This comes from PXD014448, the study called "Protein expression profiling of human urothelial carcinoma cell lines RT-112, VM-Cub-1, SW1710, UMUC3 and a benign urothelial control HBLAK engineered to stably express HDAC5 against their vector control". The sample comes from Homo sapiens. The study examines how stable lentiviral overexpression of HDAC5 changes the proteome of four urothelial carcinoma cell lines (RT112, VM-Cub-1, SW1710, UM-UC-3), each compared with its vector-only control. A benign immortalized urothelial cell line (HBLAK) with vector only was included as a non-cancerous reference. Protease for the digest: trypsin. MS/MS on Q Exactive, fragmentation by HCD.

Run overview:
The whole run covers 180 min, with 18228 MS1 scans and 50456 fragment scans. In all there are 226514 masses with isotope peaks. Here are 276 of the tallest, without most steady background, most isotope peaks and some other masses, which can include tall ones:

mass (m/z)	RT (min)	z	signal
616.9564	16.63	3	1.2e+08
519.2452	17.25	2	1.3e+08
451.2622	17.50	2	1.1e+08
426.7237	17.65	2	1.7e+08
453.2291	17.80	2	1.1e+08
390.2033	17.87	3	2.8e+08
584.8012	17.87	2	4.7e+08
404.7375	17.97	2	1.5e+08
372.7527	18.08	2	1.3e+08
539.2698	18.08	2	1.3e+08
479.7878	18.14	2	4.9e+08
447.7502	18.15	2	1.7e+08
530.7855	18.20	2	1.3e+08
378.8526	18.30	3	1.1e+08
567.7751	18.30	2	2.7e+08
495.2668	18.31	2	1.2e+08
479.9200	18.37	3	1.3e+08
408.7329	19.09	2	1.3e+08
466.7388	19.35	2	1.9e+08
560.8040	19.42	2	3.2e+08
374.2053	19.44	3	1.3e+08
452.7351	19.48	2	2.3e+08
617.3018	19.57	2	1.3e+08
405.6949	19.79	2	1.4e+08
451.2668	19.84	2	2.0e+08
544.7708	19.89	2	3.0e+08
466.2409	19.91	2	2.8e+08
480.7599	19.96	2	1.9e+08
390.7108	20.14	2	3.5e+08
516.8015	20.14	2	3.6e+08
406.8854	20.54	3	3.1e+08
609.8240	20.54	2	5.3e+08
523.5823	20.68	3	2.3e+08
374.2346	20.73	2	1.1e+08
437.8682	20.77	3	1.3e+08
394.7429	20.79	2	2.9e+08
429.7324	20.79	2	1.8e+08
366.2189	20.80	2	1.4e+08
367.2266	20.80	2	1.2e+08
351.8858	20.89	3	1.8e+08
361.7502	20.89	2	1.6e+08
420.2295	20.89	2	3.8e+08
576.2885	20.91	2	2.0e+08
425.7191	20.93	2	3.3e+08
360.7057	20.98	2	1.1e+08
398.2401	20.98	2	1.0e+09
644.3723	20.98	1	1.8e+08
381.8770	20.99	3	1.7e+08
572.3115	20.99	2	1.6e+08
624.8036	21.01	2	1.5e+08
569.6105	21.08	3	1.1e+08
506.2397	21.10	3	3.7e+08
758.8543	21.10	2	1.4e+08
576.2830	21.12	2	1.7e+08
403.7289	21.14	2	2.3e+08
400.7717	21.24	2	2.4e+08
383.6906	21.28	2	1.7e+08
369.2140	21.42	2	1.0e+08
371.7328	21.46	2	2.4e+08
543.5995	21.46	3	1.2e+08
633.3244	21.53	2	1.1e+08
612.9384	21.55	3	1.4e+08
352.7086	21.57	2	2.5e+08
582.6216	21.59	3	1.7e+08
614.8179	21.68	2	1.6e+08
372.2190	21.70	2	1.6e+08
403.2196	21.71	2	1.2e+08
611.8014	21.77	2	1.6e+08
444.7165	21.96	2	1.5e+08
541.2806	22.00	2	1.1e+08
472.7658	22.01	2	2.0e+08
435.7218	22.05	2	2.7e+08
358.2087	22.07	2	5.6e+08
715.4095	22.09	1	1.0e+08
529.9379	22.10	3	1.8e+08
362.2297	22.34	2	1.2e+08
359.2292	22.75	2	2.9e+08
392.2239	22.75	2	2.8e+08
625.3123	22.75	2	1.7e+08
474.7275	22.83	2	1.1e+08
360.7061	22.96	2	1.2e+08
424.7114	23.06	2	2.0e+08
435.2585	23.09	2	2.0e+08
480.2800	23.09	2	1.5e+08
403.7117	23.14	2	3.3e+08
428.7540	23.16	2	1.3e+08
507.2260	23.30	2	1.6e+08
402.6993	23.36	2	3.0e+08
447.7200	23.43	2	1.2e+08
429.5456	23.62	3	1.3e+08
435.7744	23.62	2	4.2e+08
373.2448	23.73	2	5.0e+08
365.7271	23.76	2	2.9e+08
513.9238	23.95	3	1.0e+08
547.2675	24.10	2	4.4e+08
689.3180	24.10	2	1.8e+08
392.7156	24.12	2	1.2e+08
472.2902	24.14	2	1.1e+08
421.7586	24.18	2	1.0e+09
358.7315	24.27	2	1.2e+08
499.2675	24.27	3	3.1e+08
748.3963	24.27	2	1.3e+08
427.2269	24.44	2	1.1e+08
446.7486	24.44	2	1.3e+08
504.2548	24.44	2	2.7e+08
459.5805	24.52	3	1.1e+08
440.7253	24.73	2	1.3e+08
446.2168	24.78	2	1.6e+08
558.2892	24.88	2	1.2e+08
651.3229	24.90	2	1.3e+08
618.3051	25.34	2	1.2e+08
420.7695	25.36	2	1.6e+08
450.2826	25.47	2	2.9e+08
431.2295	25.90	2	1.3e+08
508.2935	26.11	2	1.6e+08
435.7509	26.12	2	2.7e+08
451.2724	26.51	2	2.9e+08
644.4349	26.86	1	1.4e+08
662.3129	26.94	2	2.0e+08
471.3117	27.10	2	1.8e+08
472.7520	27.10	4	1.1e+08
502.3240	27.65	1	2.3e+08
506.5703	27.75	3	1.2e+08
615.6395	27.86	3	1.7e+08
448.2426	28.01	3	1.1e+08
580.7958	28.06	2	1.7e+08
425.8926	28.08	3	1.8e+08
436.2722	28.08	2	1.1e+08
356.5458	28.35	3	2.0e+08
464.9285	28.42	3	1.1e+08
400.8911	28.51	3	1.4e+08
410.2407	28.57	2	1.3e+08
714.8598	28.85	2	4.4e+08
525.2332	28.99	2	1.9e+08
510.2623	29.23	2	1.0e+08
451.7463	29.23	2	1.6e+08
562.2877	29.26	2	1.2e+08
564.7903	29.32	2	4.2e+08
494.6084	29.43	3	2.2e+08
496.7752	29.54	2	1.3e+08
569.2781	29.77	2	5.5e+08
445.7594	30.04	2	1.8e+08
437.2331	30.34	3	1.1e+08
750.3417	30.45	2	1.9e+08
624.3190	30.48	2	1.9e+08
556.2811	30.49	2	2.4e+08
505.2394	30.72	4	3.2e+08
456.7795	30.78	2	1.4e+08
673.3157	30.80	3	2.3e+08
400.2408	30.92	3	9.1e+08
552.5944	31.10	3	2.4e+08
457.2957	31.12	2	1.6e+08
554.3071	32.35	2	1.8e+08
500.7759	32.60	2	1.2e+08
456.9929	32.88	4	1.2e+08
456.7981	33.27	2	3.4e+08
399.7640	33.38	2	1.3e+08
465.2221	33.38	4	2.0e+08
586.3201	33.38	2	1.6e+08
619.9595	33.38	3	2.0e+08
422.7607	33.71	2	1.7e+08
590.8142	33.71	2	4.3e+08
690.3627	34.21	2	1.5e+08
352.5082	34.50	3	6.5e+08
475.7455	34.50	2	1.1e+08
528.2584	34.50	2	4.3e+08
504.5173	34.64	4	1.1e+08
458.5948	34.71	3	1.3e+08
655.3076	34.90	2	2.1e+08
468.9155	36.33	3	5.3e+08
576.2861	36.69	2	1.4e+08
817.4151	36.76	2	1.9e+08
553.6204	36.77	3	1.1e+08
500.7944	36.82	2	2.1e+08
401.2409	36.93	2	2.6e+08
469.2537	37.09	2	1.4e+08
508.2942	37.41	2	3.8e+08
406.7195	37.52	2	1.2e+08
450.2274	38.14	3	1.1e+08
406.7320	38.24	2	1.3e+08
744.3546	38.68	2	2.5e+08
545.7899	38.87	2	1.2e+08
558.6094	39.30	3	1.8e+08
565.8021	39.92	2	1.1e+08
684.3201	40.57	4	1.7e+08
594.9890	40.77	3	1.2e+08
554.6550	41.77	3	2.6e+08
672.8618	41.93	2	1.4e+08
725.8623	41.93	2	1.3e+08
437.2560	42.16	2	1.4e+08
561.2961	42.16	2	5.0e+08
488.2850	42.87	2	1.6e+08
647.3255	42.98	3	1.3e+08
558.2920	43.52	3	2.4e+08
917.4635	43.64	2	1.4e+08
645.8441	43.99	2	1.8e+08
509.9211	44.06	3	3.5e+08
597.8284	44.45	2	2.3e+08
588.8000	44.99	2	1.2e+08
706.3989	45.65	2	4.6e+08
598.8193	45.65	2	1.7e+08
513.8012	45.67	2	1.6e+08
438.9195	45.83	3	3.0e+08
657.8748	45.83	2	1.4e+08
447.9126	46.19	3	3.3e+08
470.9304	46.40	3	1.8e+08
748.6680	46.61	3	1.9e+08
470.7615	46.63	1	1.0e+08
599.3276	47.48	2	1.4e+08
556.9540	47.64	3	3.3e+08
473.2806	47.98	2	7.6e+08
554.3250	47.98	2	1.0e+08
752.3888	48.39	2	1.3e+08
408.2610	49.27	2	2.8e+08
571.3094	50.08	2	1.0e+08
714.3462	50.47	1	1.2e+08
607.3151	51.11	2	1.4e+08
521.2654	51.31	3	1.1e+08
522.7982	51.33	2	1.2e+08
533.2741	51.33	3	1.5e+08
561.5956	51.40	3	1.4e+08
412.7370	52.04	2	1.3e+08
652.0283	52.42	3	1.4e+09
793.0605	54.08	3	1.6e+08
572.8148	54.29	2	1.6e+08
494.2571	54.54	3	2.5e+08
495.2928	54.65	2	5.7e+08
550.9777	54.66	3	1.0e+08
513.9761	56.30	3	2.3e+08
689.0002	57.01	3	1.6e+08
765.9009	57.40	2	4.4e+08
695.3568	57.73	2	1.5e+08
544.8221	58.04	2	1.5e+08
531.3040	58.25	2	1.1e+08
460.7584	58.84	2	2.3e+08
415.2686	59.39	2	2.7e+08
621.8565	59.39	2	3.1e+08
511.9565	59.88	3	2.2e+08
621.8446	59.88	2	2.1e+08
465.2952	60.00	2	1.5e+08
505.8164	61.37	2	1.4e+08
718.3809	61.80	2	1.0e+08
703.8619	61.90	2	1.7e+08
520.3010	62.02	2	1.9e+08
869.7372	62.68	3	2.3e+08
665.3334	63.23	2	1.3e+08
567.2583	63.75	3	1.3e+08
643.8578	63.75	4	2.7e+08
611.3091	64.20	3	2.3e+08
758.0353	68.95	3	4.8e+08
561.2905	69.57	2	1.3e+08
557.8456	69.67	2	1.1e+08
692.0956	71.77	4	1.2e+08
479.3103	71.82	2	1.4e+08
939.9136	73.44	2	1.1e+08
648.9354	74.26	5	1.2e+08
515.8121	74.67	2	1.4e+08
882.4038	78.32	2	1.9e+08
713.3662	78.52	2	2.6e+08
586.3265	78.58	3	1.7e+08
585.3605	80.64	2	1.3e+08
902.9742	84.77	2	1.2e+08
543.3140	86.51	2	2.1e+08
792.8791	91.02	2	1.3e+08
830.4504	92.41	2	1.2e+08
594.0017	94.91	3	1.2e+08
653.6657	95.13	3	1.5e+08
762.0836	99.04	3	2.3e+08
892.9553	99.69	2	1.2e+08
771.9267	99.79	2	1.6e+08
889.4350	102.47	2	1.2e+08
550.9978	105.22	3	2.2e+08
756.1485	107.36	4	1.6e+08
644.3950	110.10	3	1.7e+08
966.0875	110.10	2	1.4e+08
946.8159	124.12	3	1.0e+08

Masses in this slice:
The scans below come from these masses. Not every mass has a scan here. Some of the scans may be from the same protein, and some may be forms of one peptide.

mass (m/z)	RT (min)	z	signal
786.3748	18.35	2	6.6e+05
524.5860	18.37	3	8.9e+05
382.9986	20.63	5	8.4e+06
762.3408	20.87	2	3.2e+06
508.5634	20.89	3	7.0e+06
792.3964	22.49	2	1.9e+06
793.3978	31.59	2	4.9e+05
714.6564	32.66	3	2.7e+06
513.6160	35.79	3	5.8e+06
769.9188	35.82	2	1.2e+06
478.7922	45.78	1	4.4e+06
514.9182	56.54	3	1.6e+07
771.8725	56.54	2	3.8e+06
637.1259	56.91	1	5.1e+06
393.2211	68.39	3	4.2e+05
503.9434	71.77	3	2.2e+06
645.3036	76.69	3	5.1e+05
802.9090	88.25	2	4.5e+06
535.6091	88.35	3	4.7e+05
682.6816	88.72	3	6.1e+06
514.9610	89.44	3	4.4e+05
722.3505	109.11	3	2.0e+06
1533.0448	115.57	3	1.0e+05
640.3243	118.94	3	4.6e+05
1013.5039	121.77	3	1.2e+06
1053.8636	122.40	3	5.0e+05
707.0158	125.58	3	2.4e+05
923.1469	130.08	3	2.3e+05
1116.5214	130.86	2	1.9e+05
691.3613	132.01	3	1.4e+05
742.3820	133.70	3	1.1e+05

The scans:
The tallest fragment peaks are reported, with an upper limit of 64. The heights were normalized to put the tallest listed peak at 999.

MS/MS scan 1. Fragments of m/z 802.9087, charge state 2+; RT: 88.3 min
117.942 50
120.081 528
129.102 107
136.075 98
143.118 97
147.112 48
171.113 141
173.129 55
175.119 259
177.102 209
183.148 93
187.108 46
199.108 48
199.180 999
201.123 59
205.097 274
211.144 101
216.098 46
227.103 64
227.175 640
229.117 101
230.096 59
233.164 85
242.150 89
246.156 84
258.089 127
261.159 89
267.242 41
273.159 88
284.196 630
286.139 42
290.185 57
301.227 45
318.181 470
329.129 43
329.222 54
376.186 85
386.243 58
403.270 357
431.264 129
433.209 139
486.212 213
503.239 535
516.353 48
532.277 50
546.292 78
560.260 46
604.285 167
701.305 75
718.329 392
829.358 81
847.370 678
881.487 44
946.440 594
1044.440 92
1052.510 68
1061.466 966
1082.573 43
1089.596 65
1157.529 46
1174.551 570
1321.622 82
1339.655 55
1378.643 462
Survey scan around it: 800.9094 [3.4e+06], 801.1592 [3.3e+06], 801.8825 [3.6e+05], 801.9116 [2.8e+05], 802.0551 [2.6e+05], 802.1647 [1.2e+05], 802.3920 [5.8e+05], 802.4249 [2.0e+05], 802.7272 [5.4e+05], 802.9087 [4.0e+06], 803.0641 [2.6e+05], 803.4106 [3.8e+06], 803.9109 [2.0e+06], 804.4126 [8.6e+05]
Fragment assignments:
- 199.180: a2
- 1061.466: y9
- 847.370: y7
- 227.175: b2
- 284.196: b3
- 946.440: y8
- 1174.551: y10
- 503.239: y4
- 120.081: imm(F)
- 318.181: internal-LGF
- 1378.643: y12
- 718.329: y6
- 403.270: a4
- 205.097: internal-GF
- 175.119: y1
- 486.212: y4-NH3
- 177.102: internal-GF-CO
- 604.285: y5
- 171.113: internal-LG
- 433.209: internal-GFLD
- 431.264: b4
- 258.089: internal-PC(+57.02)
- 229.117: internal-LD
- 143.118: internal-LG-CO
- 1044.440: y9-NH3
- 261.159: internal-FL
- 376.186: internal-FLD
- 233.164: internal-FL-CO
- 246.156: y2
- 1321.622: y11
- 829.358: y7-H2O
- 701.305: y6-NH3
- 230.096: internal-PC(+57.02)-CO
- 201.123: internal-LD-CO
- 199.108: internal-TP
- 216.098: internal-NT
- 1157.529: y10-NH3
- 329.129: internal-PC(+57.02)A
Assignment: LLGFLDVENTPC(+57.02)AR
Confidence: very strong
Protein: Cytochrome c oxidase assembly protein COX20, mitochondrial (COX20, Q5RI15)

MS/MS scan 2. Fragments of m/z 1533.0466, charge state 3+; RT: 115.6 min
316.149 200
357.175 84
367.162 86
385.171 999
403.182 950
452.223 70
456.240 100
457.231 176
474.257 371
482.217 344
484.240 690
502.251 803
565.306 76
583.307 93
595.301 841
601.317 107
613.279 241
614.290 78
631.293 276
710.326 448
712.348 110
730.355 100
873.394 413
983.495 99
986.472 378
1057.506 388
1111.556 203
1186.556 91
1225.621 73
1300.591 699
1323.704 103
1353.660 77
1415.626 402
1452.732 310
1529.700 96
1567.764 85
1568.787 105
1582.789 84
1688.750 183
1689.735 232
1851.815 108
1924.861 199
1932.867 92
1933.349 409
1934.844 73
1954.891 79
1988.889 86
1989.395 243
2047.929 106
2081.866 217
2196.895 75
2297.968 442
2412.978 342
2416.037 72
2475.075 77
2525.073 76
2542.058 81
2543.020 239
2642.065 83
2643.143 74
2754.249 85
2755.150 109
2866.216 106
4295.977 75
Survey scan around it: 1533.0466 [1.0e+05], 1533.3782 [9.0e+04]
Fragment assignments: -
Assignment: unidentified

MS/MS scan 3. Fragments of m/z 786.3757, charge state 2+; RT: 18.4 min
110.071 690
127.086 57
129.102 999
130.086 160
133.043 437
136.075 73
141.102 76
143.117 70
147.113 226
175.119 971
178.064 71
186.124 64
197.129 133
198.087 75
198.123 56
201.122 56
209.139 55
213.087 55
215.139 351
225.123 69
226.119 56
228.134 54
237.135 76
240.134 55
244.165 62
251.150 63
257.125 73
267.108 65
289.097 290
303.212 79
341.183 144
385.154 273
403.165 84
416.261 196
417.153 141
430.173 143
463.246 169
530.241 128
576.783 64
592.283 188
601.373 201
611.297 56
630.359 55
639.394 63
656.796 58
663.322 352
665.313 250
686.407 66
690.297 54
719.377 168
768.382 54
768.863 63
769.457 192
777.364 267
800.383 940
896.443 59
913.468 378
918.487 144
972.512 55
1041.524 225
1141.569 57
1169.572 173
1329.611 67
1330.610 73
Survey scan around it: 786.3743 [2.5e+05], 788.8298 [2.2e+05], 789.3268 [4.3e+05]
Fragment assignments:
- 175.119: y1
- 800.383: y6
- 110.071: imm(H)
- 133.043: imm(C(cam))
- 913.468: y7
- 663.322: y5
- 215.139: a2
- 289.097: internal-C(+57.02)Q
- 385.154: b3-H2O
- 777.364: p-H2O(2+)
- 665.313: y10(2+)
- 1041.524: y8
- 592.283: y4
- 1169.572: y9
- 463.246: y3
- 417.153: internal-C(+57.02)QQ
- 530.241: internal-LC(+57.02)QQ
- 403.165: b3
- 303.212: y2
- 1330.610: y10+i
- 257.125: internal-QQ
- 225.123: b2-H2O
- 1329.611: y10
- 576.783: y9-NH3(2+)
- 251.150: internal-IH
- 896.443: y7-NH3
- 656.796: y10-NH3(2+)
Assignment: ELC(+57.02)QQIHAEC(+57.02)KR
Confidence: very strong
Protein: ATP-dependent RNA helicase DDX42 (DDX42, Q86XP3)

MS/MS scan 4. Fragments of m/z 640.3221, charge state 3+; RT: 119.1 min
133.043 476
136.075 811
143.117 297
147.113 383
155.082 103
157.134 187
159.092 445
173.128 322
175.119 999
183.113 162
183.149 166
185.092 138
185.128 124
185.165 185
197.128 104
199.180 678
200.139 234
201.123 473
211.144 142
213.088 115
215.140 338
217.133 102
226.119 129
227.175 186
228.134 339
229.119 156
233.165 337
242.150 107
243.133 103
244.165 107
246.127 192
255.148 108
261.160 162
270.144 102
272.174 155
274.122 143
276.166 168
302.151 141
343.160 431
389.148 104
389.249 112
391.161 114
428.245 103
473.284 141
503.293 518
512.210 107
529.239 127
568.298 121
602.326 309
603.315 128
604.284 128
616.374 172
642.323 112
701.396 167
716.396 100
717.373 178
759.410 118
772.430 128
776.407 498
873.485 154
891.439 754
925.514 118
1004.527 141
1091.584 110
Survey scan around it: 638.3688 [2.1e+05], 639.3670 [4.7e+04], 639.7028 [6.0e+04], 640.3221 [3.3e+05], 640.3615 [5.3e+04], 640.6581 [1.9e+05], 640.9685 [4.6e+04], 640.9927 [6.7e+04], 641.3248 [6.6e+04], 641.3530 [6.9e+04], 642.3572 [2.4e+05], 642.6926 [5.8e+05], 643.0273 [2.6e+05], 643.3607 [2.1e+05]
Fragment assignments:
- 175.119: y1
- 891.439: y7
- 503.293: y4
- 776.407: y6
- 133.043: imm(C(cam))
- 159.092: imm(W)
- 343.160: internal-LND
- 616.374: y5
- 276.166: y2
- 272.174: a2
- 1004.527: y8
- 529.239: b4
- 389.249: y3
- 642.323: b5
- 512.210: b4-NH3
- 389.148: internal-C(+57.02)LD
Assignment: WLNDLLC(+57.02)LDC(+57.02)LNITR
Confidence: very strong
Protein: RNA cytidine acetyltransferase (NAT10, Q9H0A0)

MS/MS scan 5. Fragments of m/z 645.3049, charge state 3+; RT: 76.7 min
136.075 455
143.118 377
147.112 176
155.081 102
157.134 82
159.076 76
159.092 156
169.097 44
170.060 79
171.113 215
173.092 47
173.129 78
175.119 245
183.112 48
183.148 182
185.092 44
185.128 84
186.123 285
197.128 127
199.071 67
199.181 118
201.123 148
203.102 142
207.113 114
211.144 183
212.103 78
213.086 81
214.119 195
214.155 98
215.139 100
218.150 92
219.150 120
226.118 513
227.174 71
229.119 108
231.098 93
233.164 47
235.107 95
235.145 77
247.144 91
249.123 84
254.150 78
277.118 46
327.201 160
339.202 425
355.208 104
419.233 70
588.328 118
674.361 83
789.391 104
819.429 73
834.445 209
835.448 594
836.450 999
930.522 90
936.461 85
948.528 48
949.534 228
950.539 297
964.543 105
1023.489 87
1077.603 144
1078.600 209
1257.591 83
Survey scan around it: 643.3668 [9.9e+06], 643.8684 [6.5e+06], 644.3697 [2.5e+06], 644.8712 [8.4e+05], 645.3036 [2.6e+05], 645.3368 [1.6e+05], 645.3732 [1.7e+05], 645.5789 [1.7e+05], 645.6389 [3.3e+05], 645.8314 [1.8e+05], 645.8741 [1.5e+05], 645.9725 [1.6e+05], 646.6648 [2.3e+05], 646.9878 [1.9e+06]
Fragment assignments:
- 143.118: a2
- 171.113: b2
- 147.112: y1
- 201.123: y2-NH3
- 355.208: y3
- 789.391: y7
- 218.150: y2
- 1023.489: y9
- 936.461: y8
- 1257.591: y11
- 674.361: y6
- 254.150: b3-H2O
Assignment: VATEFESFSFDATFHAK
Confidence: very strong
Protein: Caspase-3 (CASP3, P42574)

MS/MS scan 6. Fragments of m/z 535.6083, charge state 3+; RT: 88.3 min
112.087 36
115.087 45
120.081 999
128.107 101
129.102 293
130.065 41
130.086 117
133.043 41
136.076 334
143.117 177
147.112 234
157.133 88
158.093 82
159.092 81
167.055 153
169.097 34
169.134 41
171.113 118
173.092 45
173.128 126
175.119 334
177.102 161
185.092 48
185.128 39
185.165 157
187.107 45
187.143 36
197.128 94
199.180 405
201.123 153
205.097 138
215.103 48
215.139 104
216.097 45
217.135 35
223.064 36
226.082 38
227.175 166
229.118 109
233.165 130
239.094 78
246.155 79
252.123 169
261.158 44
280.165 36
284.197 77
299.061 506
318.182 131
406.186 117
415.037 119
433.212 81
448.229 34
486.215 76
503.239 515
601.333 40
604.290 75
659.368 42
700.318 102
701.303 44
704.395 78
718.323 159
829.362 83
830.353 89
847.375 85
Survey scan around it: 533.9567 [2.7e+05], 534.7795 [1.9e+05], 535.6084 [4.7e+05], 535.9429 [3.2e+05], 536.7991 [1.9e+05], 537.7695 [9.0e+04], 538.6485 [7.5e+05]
Same neutral mass as scan 1, at another charge and at about the same time. Shared peaks include that scan's b2, b3, y1, y2, y4, y5, y6 and y7.
Fragment assignments:
- 120.081: imm(F)
- 503.239: y4
- 199.180: a2
- 175.119: y1
- 143.117: internal-LG-CO
- 252.123: y4(2+)
- 227.175: b2
- 177.102: internal-GF-CO
- 718.323: y6
- 201.123: internal-LD-CO
- 205.097: internal-GF
- 318.182: internal-LGF
- 233.165: internal-FL-CO
- 171.113: internal-LG
- 406.186: y3
- 229.118: internal-LD
- 700.318: y6-H2O
- 830.353: y7-NH3
- 847.375: y7
- 829.362: y7-H2O
- 158.093: y1-NH3
- 246.155: y2
- 284.197: b3
- 486.215: y4-NH3
- 604.290: y5
- 215.103: internal-DV
- 216.097: internal-NT
- 187.107: internal-DV-CO
- 261.158: internal-FL
- 701.303: y6-NH3
- 659.368: b6
- 133.043: imm(C(cam))
- 112.087: imm(R-NH3)
Assignment: LLGFLDVENTPC(+57.02)AR
Confidence: very strong
Protein: Cytochrome c oxidase assembly protein COX20, mitochondrial (COX20, Q5RI15)

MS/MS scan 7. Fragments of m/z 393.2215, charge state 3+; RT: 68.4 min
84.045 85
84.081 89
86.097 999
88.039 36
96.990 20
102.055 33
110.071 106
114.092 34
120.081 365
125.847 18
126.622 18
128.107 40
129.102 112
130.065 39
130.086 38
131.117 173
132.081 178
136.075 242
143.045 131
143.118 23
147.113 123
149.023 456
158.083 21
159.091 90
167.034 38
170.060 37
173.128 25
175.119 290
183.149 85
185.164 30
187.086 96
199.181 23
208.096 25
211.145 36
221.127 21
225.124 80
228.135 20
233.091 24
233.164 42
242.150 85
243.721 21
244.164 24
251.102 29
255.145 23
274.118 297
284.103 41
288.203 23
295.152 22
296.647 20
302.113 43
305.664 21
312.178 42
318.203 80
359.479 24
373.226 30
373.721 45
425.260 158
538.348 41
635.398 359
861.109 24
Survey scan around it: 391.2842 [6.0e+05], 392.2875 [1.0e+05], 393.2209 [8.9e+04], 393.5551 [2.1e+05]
Fragment assignments:
- 86.097: imm(L/I)
- 635.398: y5
- 274.118: a2
- 175.119: y1
- 425.260: y3
- 110.071: imm(H)
- 159.091: imm(W)
- 242.150: internal-LQ
- 183.149: internal-PL-CO
- 84.045: imm(Q-NH3)
- 318.203: y5(2+)
- 373.721: y6-NH3(2+)
- 302.113: b2
- 312.178: y2
- 284.103: b2-H2O
- 538.348: y4
- 211.145: internal-PL
- 88.039: a1
- 295.152: y2-NH3
Assignment: DWLQPLLHR
Confidence: very strong
Protein: Polypeptide N-acetylgalactosaminyltransferase 14 (GALNT14, Q96FL9)

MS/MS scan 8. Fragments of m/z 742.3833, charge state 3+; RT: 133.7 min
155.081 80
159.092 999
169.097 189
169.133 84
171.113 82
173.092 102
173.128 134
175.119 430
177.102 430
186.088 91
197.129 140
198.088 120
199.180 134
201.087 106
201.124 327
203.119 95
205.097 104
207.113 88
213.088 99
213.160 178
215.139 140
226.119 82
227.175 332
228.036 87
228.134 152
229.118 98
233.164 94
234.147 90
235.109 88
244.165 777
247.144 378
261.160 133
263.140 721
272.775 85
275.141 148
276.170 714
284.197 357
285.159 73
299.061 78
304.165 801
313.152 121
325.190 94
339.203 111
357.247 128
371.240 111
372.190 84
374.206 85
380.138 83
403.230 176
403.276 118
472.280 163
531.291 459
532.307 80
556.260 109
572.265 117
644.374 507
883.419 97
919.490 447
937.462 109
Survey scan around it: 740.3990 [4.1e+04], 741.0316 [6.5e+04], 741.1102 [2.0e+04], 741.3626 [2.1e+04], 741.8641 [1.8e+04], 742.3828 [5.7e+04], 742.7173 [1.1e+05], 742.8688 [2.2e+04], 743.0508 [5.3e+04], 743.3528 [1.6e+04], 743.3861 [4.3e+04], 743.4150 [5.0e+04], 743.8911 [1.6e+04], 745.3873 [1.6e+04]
Fragment assignments:
- 159.092: imm(W)
- 304.165: b2
- 244.165: y2
- 263.140: internal-YV
- 276.170: a2
- 644.374: b5
- 531.291: b4
- 919.490: y8
- 177.102: a1
- 201.124: internal-DL-CO
- 403.230: b3
- 472.280: y4
- 228.134: internal-VQ
- 261.160: internal-LF
- 357.247: y3
- 201.087: internal-AE
- 205.097: b1
- 173.092: internal-AE-CO
- 229.118: internal-DL
- 233.164: internal-LF-CO
- 186.088: internal-GQ
Assignment: (+57.02)-FVVQLFAEEWGQYVDLPK
Confidence: strong
Protein: Isochorismatase domain-containing protein 1 (ISOC1, Q96CN7)

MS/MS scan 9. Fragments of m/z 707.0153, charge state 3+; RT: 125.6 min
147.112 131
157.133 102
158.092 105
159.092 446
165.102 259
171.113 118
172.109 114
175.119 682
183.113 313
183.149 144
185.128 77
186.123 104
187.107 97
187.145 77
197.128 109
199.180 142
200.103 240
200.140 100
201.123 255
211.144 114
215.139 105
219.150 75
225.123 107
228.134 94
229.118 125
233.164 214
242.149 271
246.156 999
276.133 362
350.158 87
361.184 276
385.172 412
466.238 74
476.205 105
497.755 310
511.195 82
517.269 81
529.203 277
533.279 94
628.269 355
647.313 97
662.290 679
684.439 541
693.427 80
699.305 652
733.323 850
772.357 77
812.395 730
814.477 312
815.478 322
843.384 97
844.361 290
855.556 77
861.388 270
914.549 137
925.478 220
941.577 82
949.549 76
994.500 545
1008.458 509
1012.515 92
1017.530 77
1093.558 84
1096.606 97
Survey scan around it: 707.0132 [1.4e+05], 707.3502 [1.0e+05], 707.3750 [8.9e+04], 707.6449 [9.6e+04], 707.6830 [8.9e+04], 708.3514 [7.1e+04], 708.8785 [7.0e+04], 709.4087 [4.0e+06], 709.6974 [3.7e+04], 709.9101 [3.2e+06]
Fragment assignments:
- 246.156: y2
- 733.323: y6
- 812.395: b7
- 175.119: y1
- 662.290: y5
- 699.305: b6
- 994.500: b9-H2O
- 1008.458: y8
- 159.092: imm(W)
- 276.133: internal-FQ
- 628.269: b5
- 183.113: internal-LS-H2O
- 497.755: b9-H2O(2+)
- 844.361: y7-NH3
- 529.203: b4
- 361.184: y3
- 861.388: y7
- 201.123: internal-LS
- 200.103: internal-QA
- 925.478: b8
- 171.113: internal-VA
- 172.109: internal-QA-CO
- 476.205: y4
- 158.092: y1-NH3
- 157.133: internal-AL-CO
- 843.384: y7-H2O
- 187.107: internal-SV
- 1012.515: b9
- 350.158: b6(2+)
- 1093.558: b10-H2O
- 511.195: b4-H2O
- 185.128: internal-AL
Assignment: (+42.01)-FSDHVALLSVFQAWDDAR
Confidence: moderate
Protein: ATP-dependent RNA helicase A (DHX9, Q08211), if the peptide is right

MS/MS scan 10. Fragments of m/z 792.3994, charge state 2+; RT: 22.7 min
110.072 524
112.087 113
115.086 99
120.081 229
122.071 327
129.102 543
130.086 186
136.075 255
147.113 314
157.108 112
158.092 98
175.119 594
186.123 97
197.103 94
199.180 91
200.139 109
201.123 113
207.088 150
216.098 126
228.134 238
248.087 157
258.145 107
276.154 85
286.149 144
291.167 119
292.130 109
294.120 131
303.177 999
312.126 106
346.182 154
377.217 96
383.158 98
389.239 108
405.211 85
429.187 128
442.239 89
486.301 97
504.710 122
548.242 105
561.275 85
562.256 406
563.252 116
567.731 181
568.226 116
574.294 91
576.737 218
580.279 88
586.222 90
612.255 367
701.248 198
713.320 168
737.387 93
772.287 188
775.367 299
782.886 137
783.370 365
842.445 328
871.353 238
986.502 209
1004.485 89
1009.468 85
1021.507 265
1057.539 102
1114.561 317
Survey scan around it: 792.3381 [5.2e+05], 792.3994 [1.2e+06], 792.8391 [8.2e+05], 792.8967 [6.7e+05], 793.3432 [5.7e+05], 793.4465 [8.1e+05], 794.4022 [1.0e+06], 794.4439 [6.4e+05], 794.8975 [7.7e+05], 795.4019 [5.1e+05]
Fragment assignments:
- 175.119: y1
- 842.445: y9
- 1114.561: y13
- 986.502: y11
- 112.087: imm(R-NH3)
- 157.108: y1-H2O
- 1057.539: y12
- 158.092: a3
- 580.279: b9-H2O
- 561.275: y6
Assignment: AGGGGGLGAGSPALSGGQGR
Confidence: strong
Protein: Ras-related protein Rab-12 (RAB12, Q6IQ22)

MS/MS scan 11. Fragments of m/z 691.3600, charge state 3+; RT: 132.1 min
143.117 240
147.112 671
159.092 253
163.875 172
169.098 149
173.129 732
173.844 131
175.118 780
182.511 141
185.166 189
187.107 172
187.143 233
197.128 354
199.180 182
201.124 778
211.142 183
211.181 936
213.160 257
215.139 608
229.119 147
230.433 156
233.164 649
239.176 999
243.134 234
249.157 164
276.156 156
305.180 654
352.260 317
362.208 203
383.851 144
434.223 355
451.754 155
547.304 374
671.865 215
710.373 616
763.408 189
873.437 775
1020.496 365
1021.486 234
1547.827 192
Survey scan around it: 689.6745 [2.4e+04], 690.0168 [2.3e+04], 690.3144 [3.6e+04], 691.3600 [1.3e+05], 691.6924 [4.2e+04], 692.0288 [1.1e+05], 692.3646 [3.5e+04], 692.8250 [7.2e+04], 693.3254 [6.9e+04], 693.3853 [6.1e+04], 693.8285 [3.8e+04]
Fragment assignments:
- 201.124: b2
- 873.437: y7
- 173.129: a2
- 147.112: y1
- 305.180: y3
- 710.373: y6
- 547.304: y5
- 1020.496: y8
- 434.223: y4
- 362.208: internal-TLF
Assignment: LSTETLFFIFYYLEGTK
Confidence: very strong
Protein: CCR4-NOT transcription complex subunit 3 (CNOT3, O75175)

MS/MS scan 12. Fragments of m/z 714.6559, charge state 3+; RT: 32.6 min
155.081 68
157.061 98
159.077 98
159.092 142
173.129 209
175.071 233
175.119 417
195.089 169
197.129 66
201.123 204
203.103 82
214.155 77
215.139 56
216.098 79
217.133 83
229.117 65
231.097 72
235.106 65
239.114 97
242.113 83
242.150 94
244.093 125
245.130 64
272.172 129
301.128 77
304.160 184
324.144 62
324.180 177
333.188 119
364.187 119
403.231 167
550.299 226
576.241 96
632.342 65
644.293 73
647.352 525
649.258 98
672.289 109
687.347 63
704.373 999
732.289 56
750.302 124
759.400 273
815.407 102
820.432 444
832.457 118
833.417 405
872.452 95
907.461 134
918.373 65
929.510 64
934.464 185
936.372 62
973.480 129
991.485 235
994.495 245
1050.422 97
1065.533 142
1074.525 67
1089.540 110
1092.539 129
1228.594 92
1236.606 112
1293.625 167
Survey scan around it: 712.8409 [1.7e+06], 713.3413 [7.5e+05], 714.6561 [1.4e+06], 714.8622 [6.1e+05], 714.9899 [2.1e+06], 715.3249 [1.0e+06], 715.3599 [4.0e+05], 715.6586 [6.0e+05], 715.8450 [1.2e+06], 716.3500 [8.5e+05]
Fragment assignments:
- 704.373: y6
- 647.352: y5
- 175.119: y1
- 833.417: y7
- 991.485: y9
- 175.071: b2
- 550.299: y4
- 201.123: internal-VE-CO
- 934.464: y8
- 304.160: y2
- 324.180: y5(2+)
- 403.231: y3
- 159.092: imm(W)
- 1092.539: y10
- 973.480: y9-H2O
- 244.093: b3-H2O
- 750.302: b7
- 815.407: y7-H2O
- 157.061: b2-H2O
- 159.077: internal-TG
- 649.258: b6
- 239.114: internal-HT
- 1050.422: b9
- 576.241: b10(2+)
- 217.133: internal-PF-CO
- 203.103: internal-TE-CO
- 216.098: internal-NT
- 301.128: internal-YH
- 231.097: internal-TE
- 155.081: internal-GP
- 1074.525: y10-H2O
- 918.373: b8-H2O
- 229.117: internal-VE
- 245.130: internal-PF
- 687.347: y6-NH3
- 732.289: b7-H2O
Assignment: SSSSYHTWNTGTEGPFVER
Confidence: very strong
Protein: Gem-associated protein 5 (GEMIN5, Q8TEQ6)

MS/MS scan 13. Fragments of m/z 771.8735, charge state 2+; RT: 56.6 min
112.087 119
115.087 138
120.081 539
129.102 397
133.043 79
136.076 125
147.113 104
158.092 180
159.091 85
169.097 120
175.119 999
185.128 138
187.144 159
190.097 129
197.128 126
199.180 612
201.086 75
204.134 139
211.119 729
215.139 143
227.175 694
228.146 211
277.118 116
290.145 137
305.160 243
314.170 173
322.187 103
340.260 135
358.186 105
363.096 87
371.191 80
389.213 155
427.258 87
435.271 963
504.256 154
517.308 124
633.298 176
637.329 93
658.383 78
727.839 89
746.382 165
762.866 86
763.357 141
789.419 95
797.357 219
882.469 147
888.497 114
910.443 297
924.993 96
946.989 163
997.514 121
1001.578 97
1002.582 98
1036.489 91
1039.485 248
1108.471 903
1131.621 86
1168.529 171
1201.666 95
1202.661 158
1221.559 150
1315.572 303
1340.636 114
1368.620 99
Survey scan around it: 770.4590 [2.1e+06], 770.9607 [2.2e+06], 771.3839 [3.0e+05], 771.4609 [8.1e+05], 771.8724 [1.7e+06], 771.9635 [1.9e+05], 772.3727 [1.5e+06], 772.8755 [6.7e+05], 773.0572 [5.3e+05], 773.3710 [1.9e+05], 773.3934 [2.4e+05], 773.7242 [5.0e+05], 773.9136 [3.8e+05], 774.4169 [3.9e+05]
Fragment assignments:
- 175.119: y1
- 435.271: y3
- 1108.471: b9
- 211.119: b2-NH3
- 120.081: imm(F)
- 910.443: y7
- 1039.485: y8
- 305.160: y2-NH3
- 797.357: y6
- 228.146: b2
- 158.092: y1-NH3
- 633.298: b5
- 1168.529: y9
- 746.382: b6
- 504.256: b4
- 1221.559: b10
- 763.357: p-NH3(2+)
- 112.087: imm(R-NH3)
- 277.118: internal-FE
- 1340.636: a11
- 358.186: b3-NH3
- 322.187: y2
- 1368.620: b11
- 637.329: y5
- 727.839: y11-NH3(2+)
- 363.096: internal-C(+57.02)SD
- 762.866: p-H2O(2+)
- 133.043: imm(C(cam))
Assignment: ARFEELC(+57.02)SDLFR
Confidence: very strong
Protein: Heat shock 70 kDa protein 1A (HSPA1A, P0DMV8) (or a close relative)

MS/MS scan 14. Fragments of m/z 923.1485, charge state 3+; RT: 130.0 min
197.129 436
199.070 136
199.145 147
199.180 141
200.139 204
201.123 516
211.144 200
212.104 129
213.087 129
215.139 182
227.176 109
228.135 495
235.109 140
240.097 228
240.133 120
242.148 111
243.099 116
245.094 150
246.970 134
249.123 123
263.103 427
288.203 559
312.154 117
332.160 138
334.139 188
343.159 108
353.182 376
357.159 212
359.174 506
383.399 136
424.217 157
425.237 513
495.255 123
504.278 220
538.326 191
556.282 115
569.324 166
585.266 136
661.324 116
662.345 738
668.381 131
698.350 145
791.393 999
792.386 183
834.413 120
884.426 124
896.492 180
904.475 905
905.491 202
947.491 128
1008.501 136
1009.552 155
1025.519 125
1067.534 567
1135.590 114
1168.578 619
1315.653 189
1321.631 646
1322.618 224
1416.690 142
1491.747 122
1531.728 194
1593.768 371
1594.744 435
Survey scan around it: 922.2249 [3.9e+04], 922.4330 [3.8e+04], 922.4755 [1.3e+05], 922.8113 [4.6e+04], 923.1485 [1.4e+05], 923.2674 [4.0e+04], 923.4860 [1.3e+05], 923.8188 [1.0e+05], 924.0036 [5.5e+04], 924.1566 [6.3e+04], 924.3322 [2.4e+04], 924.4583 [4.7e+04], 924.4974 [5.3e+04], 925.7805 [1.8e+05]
Fragment assignments:
- 791.393: y7
- 904.475: y8
- 662.345: y6
- 1168.578: y10
- 1067.534: y9
- 288.203: y2
- 425.237: internal-PVID
- 359.174: b3
- 504.278: y4
- 357.159: internal-VC(+57.02)P
- 1531.728: y13
- 538.326: internal-PVIDI
- 1315.653: y11
- 896.492: b8
- 199.145: b2
- 1416.690: y12
- 668.381: b6
- 343.159: internal-NLD
Assignment: VVC(+57.02)PVIDIINLDTFTYIESASELR
Confidence: very strong
Protein: Polypeptide N-acetylgalactosaminyltransferase 14 (GALNT14, Q96FL9)

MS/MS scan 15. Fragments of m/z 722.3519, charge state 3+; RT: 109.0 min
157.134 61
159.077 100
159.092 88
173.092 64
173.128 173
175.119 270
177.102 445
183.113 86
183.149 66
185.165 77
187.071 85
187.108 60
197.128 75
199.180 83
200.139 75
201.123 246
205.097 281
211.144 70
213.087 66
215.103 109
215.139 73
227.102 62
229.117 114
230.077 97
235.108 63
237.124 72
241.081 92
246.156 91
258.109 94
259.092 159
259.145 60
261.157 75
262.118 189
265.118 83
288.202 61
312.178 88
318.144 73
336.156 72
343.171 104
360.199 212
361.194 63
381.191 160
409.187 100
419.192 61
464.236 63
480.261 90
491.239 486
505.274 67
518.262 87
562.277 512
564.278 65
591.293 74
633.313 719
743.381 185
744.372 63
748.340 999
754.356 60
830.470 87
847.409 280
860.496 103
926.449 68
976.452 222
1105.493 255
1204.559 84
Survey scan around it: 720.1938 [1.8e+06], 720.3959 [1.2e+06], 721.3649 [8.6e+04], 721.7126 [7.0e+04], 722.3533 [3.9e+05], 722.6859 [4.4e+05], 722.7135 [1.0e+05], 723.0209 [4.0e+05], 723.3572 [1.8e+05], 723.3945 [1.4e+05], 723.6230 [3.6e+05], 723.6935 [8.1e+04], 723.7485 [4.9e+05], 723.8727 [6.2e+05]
Fragment assignments:
- 491.239: y4
- 175.119: y1
- 360.199: y3
- 343.171: y3-NH3
- 246.156: y2
- 159.092: imm(W)
- 564.278: b12-H2O(2+)
Assignment: AVAAAKDAFENGEWGRMNAR isolated at M+1
Confidence: moderate
Protein: Mitochondrial 10-formyltetrahydrofolate dehydrogenase (ALDH1L2, Q3SY69), if the peptide is right

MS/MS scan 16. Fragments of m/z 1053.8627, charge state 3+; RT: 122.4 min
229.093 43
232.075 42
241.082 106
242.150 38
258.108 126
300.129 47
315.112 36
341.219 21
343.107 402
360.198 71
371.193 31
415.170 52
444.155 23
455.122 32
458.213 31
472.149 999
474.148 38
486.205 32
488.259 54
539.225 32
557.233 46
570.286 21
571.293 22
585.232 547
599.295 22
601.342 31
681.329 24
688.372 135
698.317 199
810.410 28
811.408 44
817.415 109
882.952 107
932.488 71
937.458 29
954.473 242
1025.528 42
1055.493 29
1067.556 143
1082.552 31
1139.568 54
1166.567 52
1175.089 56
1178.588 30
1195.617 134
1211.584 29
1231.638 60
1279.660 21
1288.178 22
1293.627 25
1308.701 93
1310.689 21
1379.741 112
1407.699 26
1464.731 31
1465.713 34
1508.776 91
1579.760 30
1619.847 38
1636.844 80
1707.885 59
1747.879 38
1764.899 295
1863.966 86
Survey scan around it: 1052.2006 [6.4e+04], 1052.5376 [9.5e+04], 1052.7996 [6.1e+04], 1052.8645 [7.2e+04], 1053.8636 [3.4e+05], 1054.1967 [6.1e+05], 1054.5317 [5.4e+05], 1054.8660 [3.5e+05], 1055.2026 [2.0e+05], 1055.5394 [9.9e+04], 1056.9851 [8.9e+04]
Fragment assignments:
- 472.149: b4
- 585.232: b5
- 343.107: b3
- 1764.899: y16
- 954.473: y8
- 698.317: b6
- 1067.556: y9
- 688.372: y6
- 1195.617: y10
- 258.108: internal-QE
- 1379.741: y12
- 817.415: y7
- 882.952: y16(2+)
- 241.082: internal-Q(-17.03)E
- 1308.701: y11
- 1508.776: y13
- 1863.966: y17
- 1636.844: y14
- 360.198: y3
- 932.488: y17(2+)
- 1231.638: y22(2+)
- 1707.885: y15
- 1175.089: y21(2+)
- 1139.568: y20(2+)
- 488.259: y4
- 415.170: internal-NNW
- 1166.567: y21-NH3(2+)
- 300.129: internal-ANN
- 811.408: b7
- 229.093: internal-NN
- 1025.528: y18(2+)
- 232.075: b2
- 242.150: internal-LQ
- 1747.879: y16-NH3
- 315.112: a3
- 455.122: b4-NH3
- 1082.552: y19(2+)
- 601.342: y5
- 1178.588: y10-NH3
- 937.458: y8-NH3
- 810.410: y14-NH3(2+)
- 444.155: a4
- 1288.178: y23(2+)
- 1279.660: y23-NH3(2+)
Assignment: C(+57.02)AQ(-17.03)ELLLANNWVGAQEALQLHESLQGQR
Confidence: moderate
Protein: Gem-associated protein 5 (GEMIN5, Q8TEQ6), if the peptide is right

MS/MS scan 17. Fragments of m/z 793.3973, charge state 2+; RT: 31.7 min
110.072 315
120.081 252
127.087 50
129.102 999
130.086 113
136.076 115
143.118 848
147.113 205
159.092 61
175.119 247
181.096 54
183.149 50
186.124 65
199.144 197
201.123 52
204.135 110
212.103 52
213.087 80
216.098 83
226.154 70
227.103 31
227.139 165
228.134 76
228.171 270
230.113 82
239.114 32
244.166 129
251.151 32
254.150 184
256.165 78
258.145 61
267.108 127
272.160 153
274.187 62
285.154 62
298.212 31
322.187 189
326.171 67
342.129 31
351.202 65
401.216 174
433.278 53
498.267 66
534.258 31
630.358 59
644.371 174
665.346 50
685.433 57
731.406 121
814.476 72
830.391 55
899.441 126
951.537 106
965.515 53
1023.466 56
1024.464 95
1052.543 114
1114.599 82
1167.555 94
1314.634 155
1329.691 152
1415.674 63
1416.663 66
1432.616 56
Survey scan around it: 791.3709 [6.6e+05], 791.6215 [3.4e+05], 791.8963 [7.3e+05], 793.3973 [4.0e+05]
Fragment assignments:
- 129.102: y1-H2O
- 143.118: a1
- 120.081: imm(F)
- 147.113: y1
- 254.150: b2-H2O
- 644.371: y6
- 401.216: b3-H2O
- 1314.634: y12
- 272.160: b2
- 244.166: a2
- 731.406: y7
- 1052.543: y10
- 130.086: y1-NH3
- 1167.555: y11
- 498.267: internal-PNTGK
- 1415.674: y13
- 433.278: y4
- 965.515: y9
- 534.258: b4
Assignment: (+57.02)-LTFDSSFSPNTGKK
Confidence: strong
Protein: Non-selective voltage-gated ion channel VDAC1 (VDAC1, P21796)

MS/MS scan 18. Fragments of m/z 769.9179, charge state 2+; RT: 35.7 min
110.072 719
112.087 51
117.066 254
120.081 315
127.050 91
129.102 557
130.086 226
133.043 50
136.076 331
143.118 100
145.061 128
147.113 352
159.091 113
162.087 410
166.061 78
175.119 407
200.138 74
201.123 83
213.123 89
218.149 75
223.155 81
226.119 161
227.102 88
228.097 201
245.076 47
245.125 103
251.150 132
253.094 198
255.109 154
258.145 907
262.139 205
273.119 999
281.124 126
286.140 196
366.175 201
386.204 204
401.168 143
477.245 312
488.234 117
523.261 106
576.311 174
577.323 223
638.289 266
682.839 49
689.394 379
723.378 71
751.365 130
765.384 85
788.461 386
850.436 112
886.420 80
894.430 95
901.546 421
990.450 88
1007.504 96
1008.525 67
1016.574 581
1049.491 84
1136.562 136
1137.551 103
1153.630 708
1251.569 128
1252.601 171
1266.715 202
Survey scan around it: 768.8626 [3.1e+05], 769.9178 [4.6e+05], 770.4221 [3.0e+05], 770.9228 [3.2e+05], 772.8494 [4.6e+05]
Fragment assignments:
- 273.119: b2
- 110.072: imm(H)
- 1153.630: y11
- 1016.574: y10
- 901.546: y9
- 175.119: y1
- 788.461: y8
- 689.394: y7
- 477.245: y5
- 638.289: b5
- 117.066: a1
- 577.323: y11(2+)
- 386.204: b3
- 1266.715: y12
- 366.175: internal-IHD
- 253.094: internal-HD
- 576.311: y6
- 255.109: b2-H2O
- 251.150: internal-IH
- 751.365: b6
- 145.061: b1
- 850.436: b7
- 523.261: b4
- 245.125: a2
- 223.155: internal-IH-CO
- 723.378: a6
- 112.087: imm(R-NH3)
Assignment: (+57.02)-SQIHDIVLVGGSTR
Confidence: strong
Protein: Heat shock cognate 71 kDa protein (HSPA8, P11142)

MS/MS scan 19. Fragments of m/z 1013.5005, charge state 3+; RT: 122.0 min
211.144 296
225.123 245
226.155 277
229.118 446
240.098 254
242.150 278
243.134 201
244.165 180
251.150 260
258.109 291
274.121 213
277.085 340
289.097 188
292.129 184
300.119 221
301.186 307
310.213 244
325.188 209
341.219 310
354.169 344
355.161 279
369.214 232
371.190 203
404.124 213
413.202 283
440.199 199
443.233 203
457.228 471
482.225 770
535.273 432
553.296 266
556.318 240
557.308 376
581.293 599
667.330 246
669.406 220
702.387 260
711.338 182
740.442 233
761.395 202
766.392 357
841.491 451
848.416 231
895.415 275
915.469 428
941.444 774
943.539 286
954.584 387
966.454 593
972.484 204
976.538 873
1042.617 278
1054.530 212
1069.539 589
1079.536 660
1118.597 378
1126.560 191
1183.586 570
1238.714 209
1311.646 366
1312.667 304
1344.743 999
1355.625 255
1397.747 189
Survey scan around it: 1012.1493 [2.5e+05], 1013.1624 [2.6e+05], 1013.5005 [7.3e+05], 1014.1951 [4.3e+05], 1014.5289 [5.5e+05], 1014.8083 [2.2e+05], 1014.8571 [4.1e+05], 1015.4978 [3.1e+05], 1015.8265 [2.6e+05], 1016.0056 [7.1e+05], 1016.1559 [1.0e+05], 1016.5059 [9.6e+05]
Fragment assignments:
- 482.225: b4-H2O
- 581.293: b5-H2O
- 1069.539: y12
- 1183.586: y14
- 535.273: y12(2+)
- 915.469: y10
- 557.308: y6
- 1311.646: y16
- 354.169: b3-H2O
- 301.186: y3
- 226.155: y2-H2O
- 225.123: b2-H2O
- 972.484: y11
- 371.190: internal-LEQ
- 761.395: y8
- 243.134: b2
- 1126.560: y13
- 244.165: y2
Assignment: ELEQVC(+57.02)N(-17.03)PIISGLYQGAGGPGPGGFGAQGPK
Confidence: very weak
Other contenders: ELEQVC(+57.02)NPIISGLYQ(-17.03)GAGGPGPGGFGAQGPK (very weak)
These differ only in where the modification sits.
Protein: Heat shock 70 kDa protein 1A (HSPA1A, P0DMV8), if the peptide is right

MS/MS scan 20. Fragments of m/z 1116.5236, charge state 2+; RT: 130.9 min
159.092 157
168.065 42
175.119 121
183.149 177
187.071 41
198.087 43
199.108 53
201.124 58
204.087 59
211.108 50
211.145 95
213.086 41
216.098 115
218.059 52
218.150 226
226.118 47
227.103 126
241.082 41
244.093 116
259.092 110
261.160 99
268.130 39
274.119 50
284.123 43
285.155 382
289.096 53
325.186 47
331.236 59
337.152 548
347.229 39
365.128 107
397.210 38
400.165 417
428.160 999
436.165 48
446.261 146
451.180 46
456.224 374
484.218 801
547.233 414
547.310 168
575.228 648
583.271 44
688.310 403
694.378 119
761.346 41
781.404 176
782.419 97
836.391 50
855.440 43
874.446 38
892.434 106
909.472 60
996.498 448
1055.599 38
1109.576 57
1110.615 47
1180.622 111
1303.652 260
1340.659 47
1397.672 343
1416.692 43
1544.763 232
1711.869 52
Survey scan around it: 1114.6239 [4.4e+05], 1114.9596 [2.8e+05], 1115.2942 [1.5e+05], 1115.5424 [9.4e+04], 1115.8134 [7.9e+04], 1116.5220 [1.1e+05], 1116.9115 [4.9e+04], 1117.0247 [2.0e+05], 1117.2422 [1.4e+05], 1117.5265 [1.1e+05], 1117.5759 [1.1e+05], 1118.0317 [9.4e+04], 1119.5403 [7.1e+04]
Fragment assignments:
- 428.160: b4
- 575.228: b5
- 996.498: y9
- 400.165: a4
- 547.233: a5
- 688.310: b6
- 1397.672: y13
- 1544.763: y14
- 218.150: y2
- 781.404: y7
- 547.310: y5
- 446.261: y4
- 694.378: y6
- 216.098: internal-SQ
- 1180.622: y11
- 365.128: internal-GC(+57.02)F
- 892.434: y8-NH3
- 261.160: internal-FL
- 909.472: y8
- 331.236: y3
- 201.124: y2-NH3
- 1109.576: y10
- 289.096: internal-GC(+57.02)A
- 218.059: internal-GC(+57.02)
- 211.108: b2
- 436.165: internal-FGC(+57.02)A
- 1340.659: y12
- 451.180: internal-SFTD
- 198.087: internal-SQ-H2O
- 268.130: b3
Assignment: (-17.03)-QVGC(+57.02)FLFGC(+57.02)AISQSFTDIAK
Confidence: very strong
Protein: Phospholipid phosphatase 3 (PLPP3, O14495)
Looks chimeric with: GGEEPLPEGLFWLLVTGHIPTEEQVSWLSK (3+), giving b3 244.093, y3 347.229, b6 583.271, y11 1303.652, y15 1711.869

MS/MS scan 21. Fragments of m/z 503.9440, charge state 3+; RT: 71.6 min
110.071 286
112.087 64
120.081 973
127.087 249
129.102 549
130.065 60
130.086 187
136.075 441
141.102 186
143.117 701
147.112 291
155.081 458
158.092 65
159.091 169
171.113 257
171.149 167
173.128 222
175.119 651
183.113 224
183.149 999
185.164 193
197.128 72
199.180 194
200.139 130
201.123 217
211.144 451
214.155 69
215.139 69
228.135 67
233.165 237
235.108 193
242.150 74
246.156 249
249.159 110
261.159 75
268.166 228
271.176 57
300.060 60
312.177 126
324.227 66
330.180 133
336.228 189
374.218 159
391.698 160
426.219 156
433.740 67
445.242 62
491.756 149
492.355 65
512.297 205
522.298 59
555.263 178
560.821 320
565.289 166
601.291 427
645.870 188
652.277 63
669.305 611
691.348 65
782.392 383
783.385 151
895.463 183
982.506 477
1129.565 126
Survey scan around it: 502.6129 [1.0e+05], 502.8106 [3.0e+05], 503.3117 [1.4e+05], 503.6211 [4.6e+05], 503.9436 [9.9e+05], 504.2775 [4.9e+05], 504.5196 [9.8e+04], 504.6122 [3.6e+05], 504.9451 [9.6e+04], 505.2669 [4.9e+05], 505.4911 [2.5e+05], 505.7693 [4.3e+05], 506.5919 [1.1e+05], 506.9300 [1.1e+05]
Fragment assignments:
- 120.081: imm(F)
- 143.117: a2
- 175.119: y1
- 669.305: y5
- 982.506: y8
- 782.392: y6
- 110.071: imm(H)
- 171.113: b2
- 268.166: b3
- 555.263: y4
- 565.289: y9(2+)
- 391.698: y6(2+)
- 426.219: y3
- 491.756: y8(2+)
- 1129.565: y9
- 312.177: y2
- 158.092: y1-NH3
- 112.087: imm(R-NH3)
- 652.277: y5-NH3
- 445.242: internal-PLFS
Assignment: LGPLFSLLNENHR
Confidence: very strong
Protein: 26S proteasome non-ATPase regulatory subunit 5 (PSMD5, Q16401)

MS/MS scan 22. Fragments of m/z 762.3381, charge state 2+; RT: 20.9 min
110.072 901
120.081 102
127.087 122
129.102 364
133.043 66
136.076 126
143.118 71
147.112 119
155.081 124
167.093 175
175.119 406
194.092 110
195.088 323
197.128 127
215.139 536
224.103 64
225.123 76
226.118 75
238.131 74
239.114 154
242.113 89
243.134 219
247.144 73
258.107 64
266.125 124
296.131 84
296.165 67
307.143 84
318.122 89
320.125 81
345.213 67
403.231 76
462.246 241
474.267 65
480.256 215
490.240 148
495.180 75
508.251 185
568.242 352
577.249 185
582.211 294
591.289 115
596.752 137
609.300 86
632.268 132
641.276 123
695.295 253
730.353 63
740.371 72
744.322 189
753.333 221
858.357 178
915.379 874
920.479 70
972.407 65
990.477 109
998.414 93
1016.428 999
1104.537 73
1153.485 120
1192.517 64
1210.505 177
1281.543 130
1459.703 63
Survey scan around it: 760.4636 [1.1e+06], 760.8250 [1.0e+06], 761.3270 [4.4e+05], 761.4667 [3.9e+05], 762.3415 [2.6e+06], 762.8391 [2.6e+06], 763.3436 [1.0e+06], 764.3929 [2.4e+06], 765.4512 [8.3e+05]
Fragment assignments:
- 1016.428: y8
- 110.072: imm(H)
- 915.379: y7
- 215.139: a2
- 175.119: y1
- 568.242: y9-H2O(2+)
- 195.088: internal-GH
- 582.211: y4
- 695.295: y5
- 753.333: p-H2O(2+)
- 243.134: b2
- 480.256: a5
- 577.249: y9(2+)
- 508.251: b5
- 858.357: y6
- 1210.505: y10
- 167.093: internal-GH-CO
- 239.114: internal-HT
- 490.240: b5-H2O
- 596.752: y10-H2O(2+)
- 632.268: y11-H2O(2+)
- 1281.543: y11
- 136.076: imm(Y)
- 266.125: internal-AGH
- 641.276: y11(2+)
- 1153.485: y9
- 591.289: b6-H2O
- 998.414: y8-H2O
- 318.122: y2-NH3
- 609.300: b6
- 225.123: b2-H2O
- 495.180: y3
- 133.043: imm(C(cam))
Assignment: ELAGHTGYLSC(+57.02)C(+57.02)R
Confidence: very strong
Protein: Guanine nucleotide-binding protein G(I)/G(S)/G(T) subunit beta-1 (GNB1, P62873)

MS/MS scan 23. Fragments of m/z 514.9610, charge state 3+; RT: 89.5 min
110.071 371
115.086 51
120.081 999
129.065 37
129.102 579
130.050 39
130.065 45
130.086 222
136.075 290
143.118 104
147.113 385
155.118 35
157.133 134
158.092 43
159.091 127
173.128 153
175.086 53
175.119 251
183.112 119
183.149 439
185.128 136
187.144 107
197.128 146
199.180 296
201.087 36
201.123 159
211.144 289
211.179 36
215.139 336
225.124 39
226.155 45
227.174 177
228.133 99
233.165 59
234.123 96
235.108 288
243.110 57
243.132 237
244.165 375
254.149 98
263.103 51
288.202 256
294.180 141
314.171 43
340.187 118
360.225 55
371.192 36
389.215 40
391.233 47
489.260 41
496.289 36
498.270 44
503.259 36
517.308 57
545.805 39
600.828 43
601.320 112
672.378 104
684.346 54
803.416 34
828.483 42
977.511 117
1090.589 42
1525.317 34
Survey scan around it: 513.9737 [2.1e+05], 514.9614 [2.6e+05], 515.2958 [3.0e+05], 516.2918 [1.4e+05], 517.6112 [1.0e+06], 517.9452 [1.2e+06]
Fragment assignments:
- 120.081: imm(F)
- 129.102: y1-H2O
- 183.149: a2
- 147.113: y1
- 110.071: imm(H)
- 211.144: b2
- 130.086: y1-NH3
- 294.180: y2
- 340.187: internal-PLE
- 977.511: y8
- 601.320: y10-H2O(2+)
- 672.378: y5
- 517.308: y4-H2O
- 1090.589: y9
- 489.260: y8(2+)
- 389.215: internal-QLF
- 545.805: y9(2+)
Assignment: LPLELGTFHQLFK
Confidence: very strong
Protein: Sacsin (SACS, Q9NZJ4)

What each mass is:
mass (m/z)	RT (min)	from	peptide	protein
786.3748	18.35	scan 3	ELC(+57.02)QQIHAEC(+57.02)KR	DDX42
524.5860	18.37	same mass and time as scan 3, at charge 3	ELC(+57.02)QQIHAEC(+57.02)KR	DDX42
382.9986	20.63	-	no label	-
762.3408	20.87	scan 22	ELAGHTGYLSC(+57.02)C(+57.02)R	GNB1
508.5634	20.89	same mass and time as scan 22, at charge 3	ELAGHTGYLSC(+57.02)C(+57.02)R	GNB1
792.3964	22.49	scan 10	AGGGGGLGAGSPALSGGQGR	RAB12
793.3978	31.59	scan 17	(+57.02)-LTFDSSFSPNTGKK	VDAC1
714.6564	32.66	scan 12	SSSSYHTWNTGTEGPFVER	GEMIN5
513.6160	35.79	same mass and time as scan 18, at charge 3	(+57.02)-SQIHDIVLVGGSTR	HSPA8
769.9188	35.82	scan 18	(+57.02)-SQIHDIVLVGGSTR	HSPA8
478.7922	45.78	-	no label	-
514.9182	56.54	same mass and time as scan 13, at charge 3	ARFEELC(+57.02)SDLFR	HSPA1A (or a close relative)
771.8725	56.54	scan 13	ARFEELC(+57.02)SDLFR	HSPA1A (or a close relative)
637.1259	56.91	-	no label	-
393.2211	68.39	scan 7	DWLQPLLHR	GALNT14
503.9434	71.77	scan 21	LGPLFSLLNENHR	PSMD5
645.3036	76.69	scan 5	VATEFESFSFDATFHAK	CASP3
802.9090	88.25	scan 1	LLGFLDVENTPC(+57.02)AR	COX20
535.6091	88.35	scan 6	LLGFLDVENTPC(+57.02)AR	COX20
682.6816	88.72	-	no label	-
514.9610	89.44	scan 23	LPLELGTFHQLFK	SACS
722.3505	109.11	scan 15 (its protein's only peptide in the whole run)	AVAAAKDAFENGEWGRMNAR isolated at M+1 (uncertain)	ALDH1L2, if the peptide is right (rests on one peptide)
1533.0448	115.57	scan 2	no label	-
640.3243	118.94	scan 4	WLNDLLC(+57.02)LDC(+57.02)LNITR	NAT10
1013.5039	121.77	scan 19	ELEQVC(+57.02)N(-17.03)PIISGLYQGAGGPGPGGFGAQGPK (only a guess)	HSPA1A, if the peptide is right
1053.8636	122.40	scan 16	C(+57.02)AQ(-17.03)ELLLANNWVGAQEALQLHESLQGQR (uncertain)	GEMIN5, if the peptide is right
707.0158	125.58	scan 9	(+42.01)-FSDHVALLSVFQAWDDAR (uncertain)	DHX9, if the peptide is right
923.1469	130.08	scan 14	VVC(+57.02)PVIDIINLDTFTYIESASELR	GALNT14
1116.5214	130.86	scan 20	(-17.03)-QVGC(+57.02)FLFGC(+57.02)AISQSFTDIAK	PLPP3
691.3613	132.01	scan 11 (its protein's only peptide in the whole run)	LSTETLFFIFYYLEGTK	CNOT3 (rests on one peptide)
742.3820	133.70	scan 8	(+57.02)-FVVQLFAEEWGQYVDLPK	ISOC1

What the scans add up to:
- Scans 7 and 14: 2 peptides of Polypeptide N-acetylgalactosaminyltransferase 14 (GALNT14, Q96FL9). These scans cover residues 207-215 and 223-246 of its 552 residues.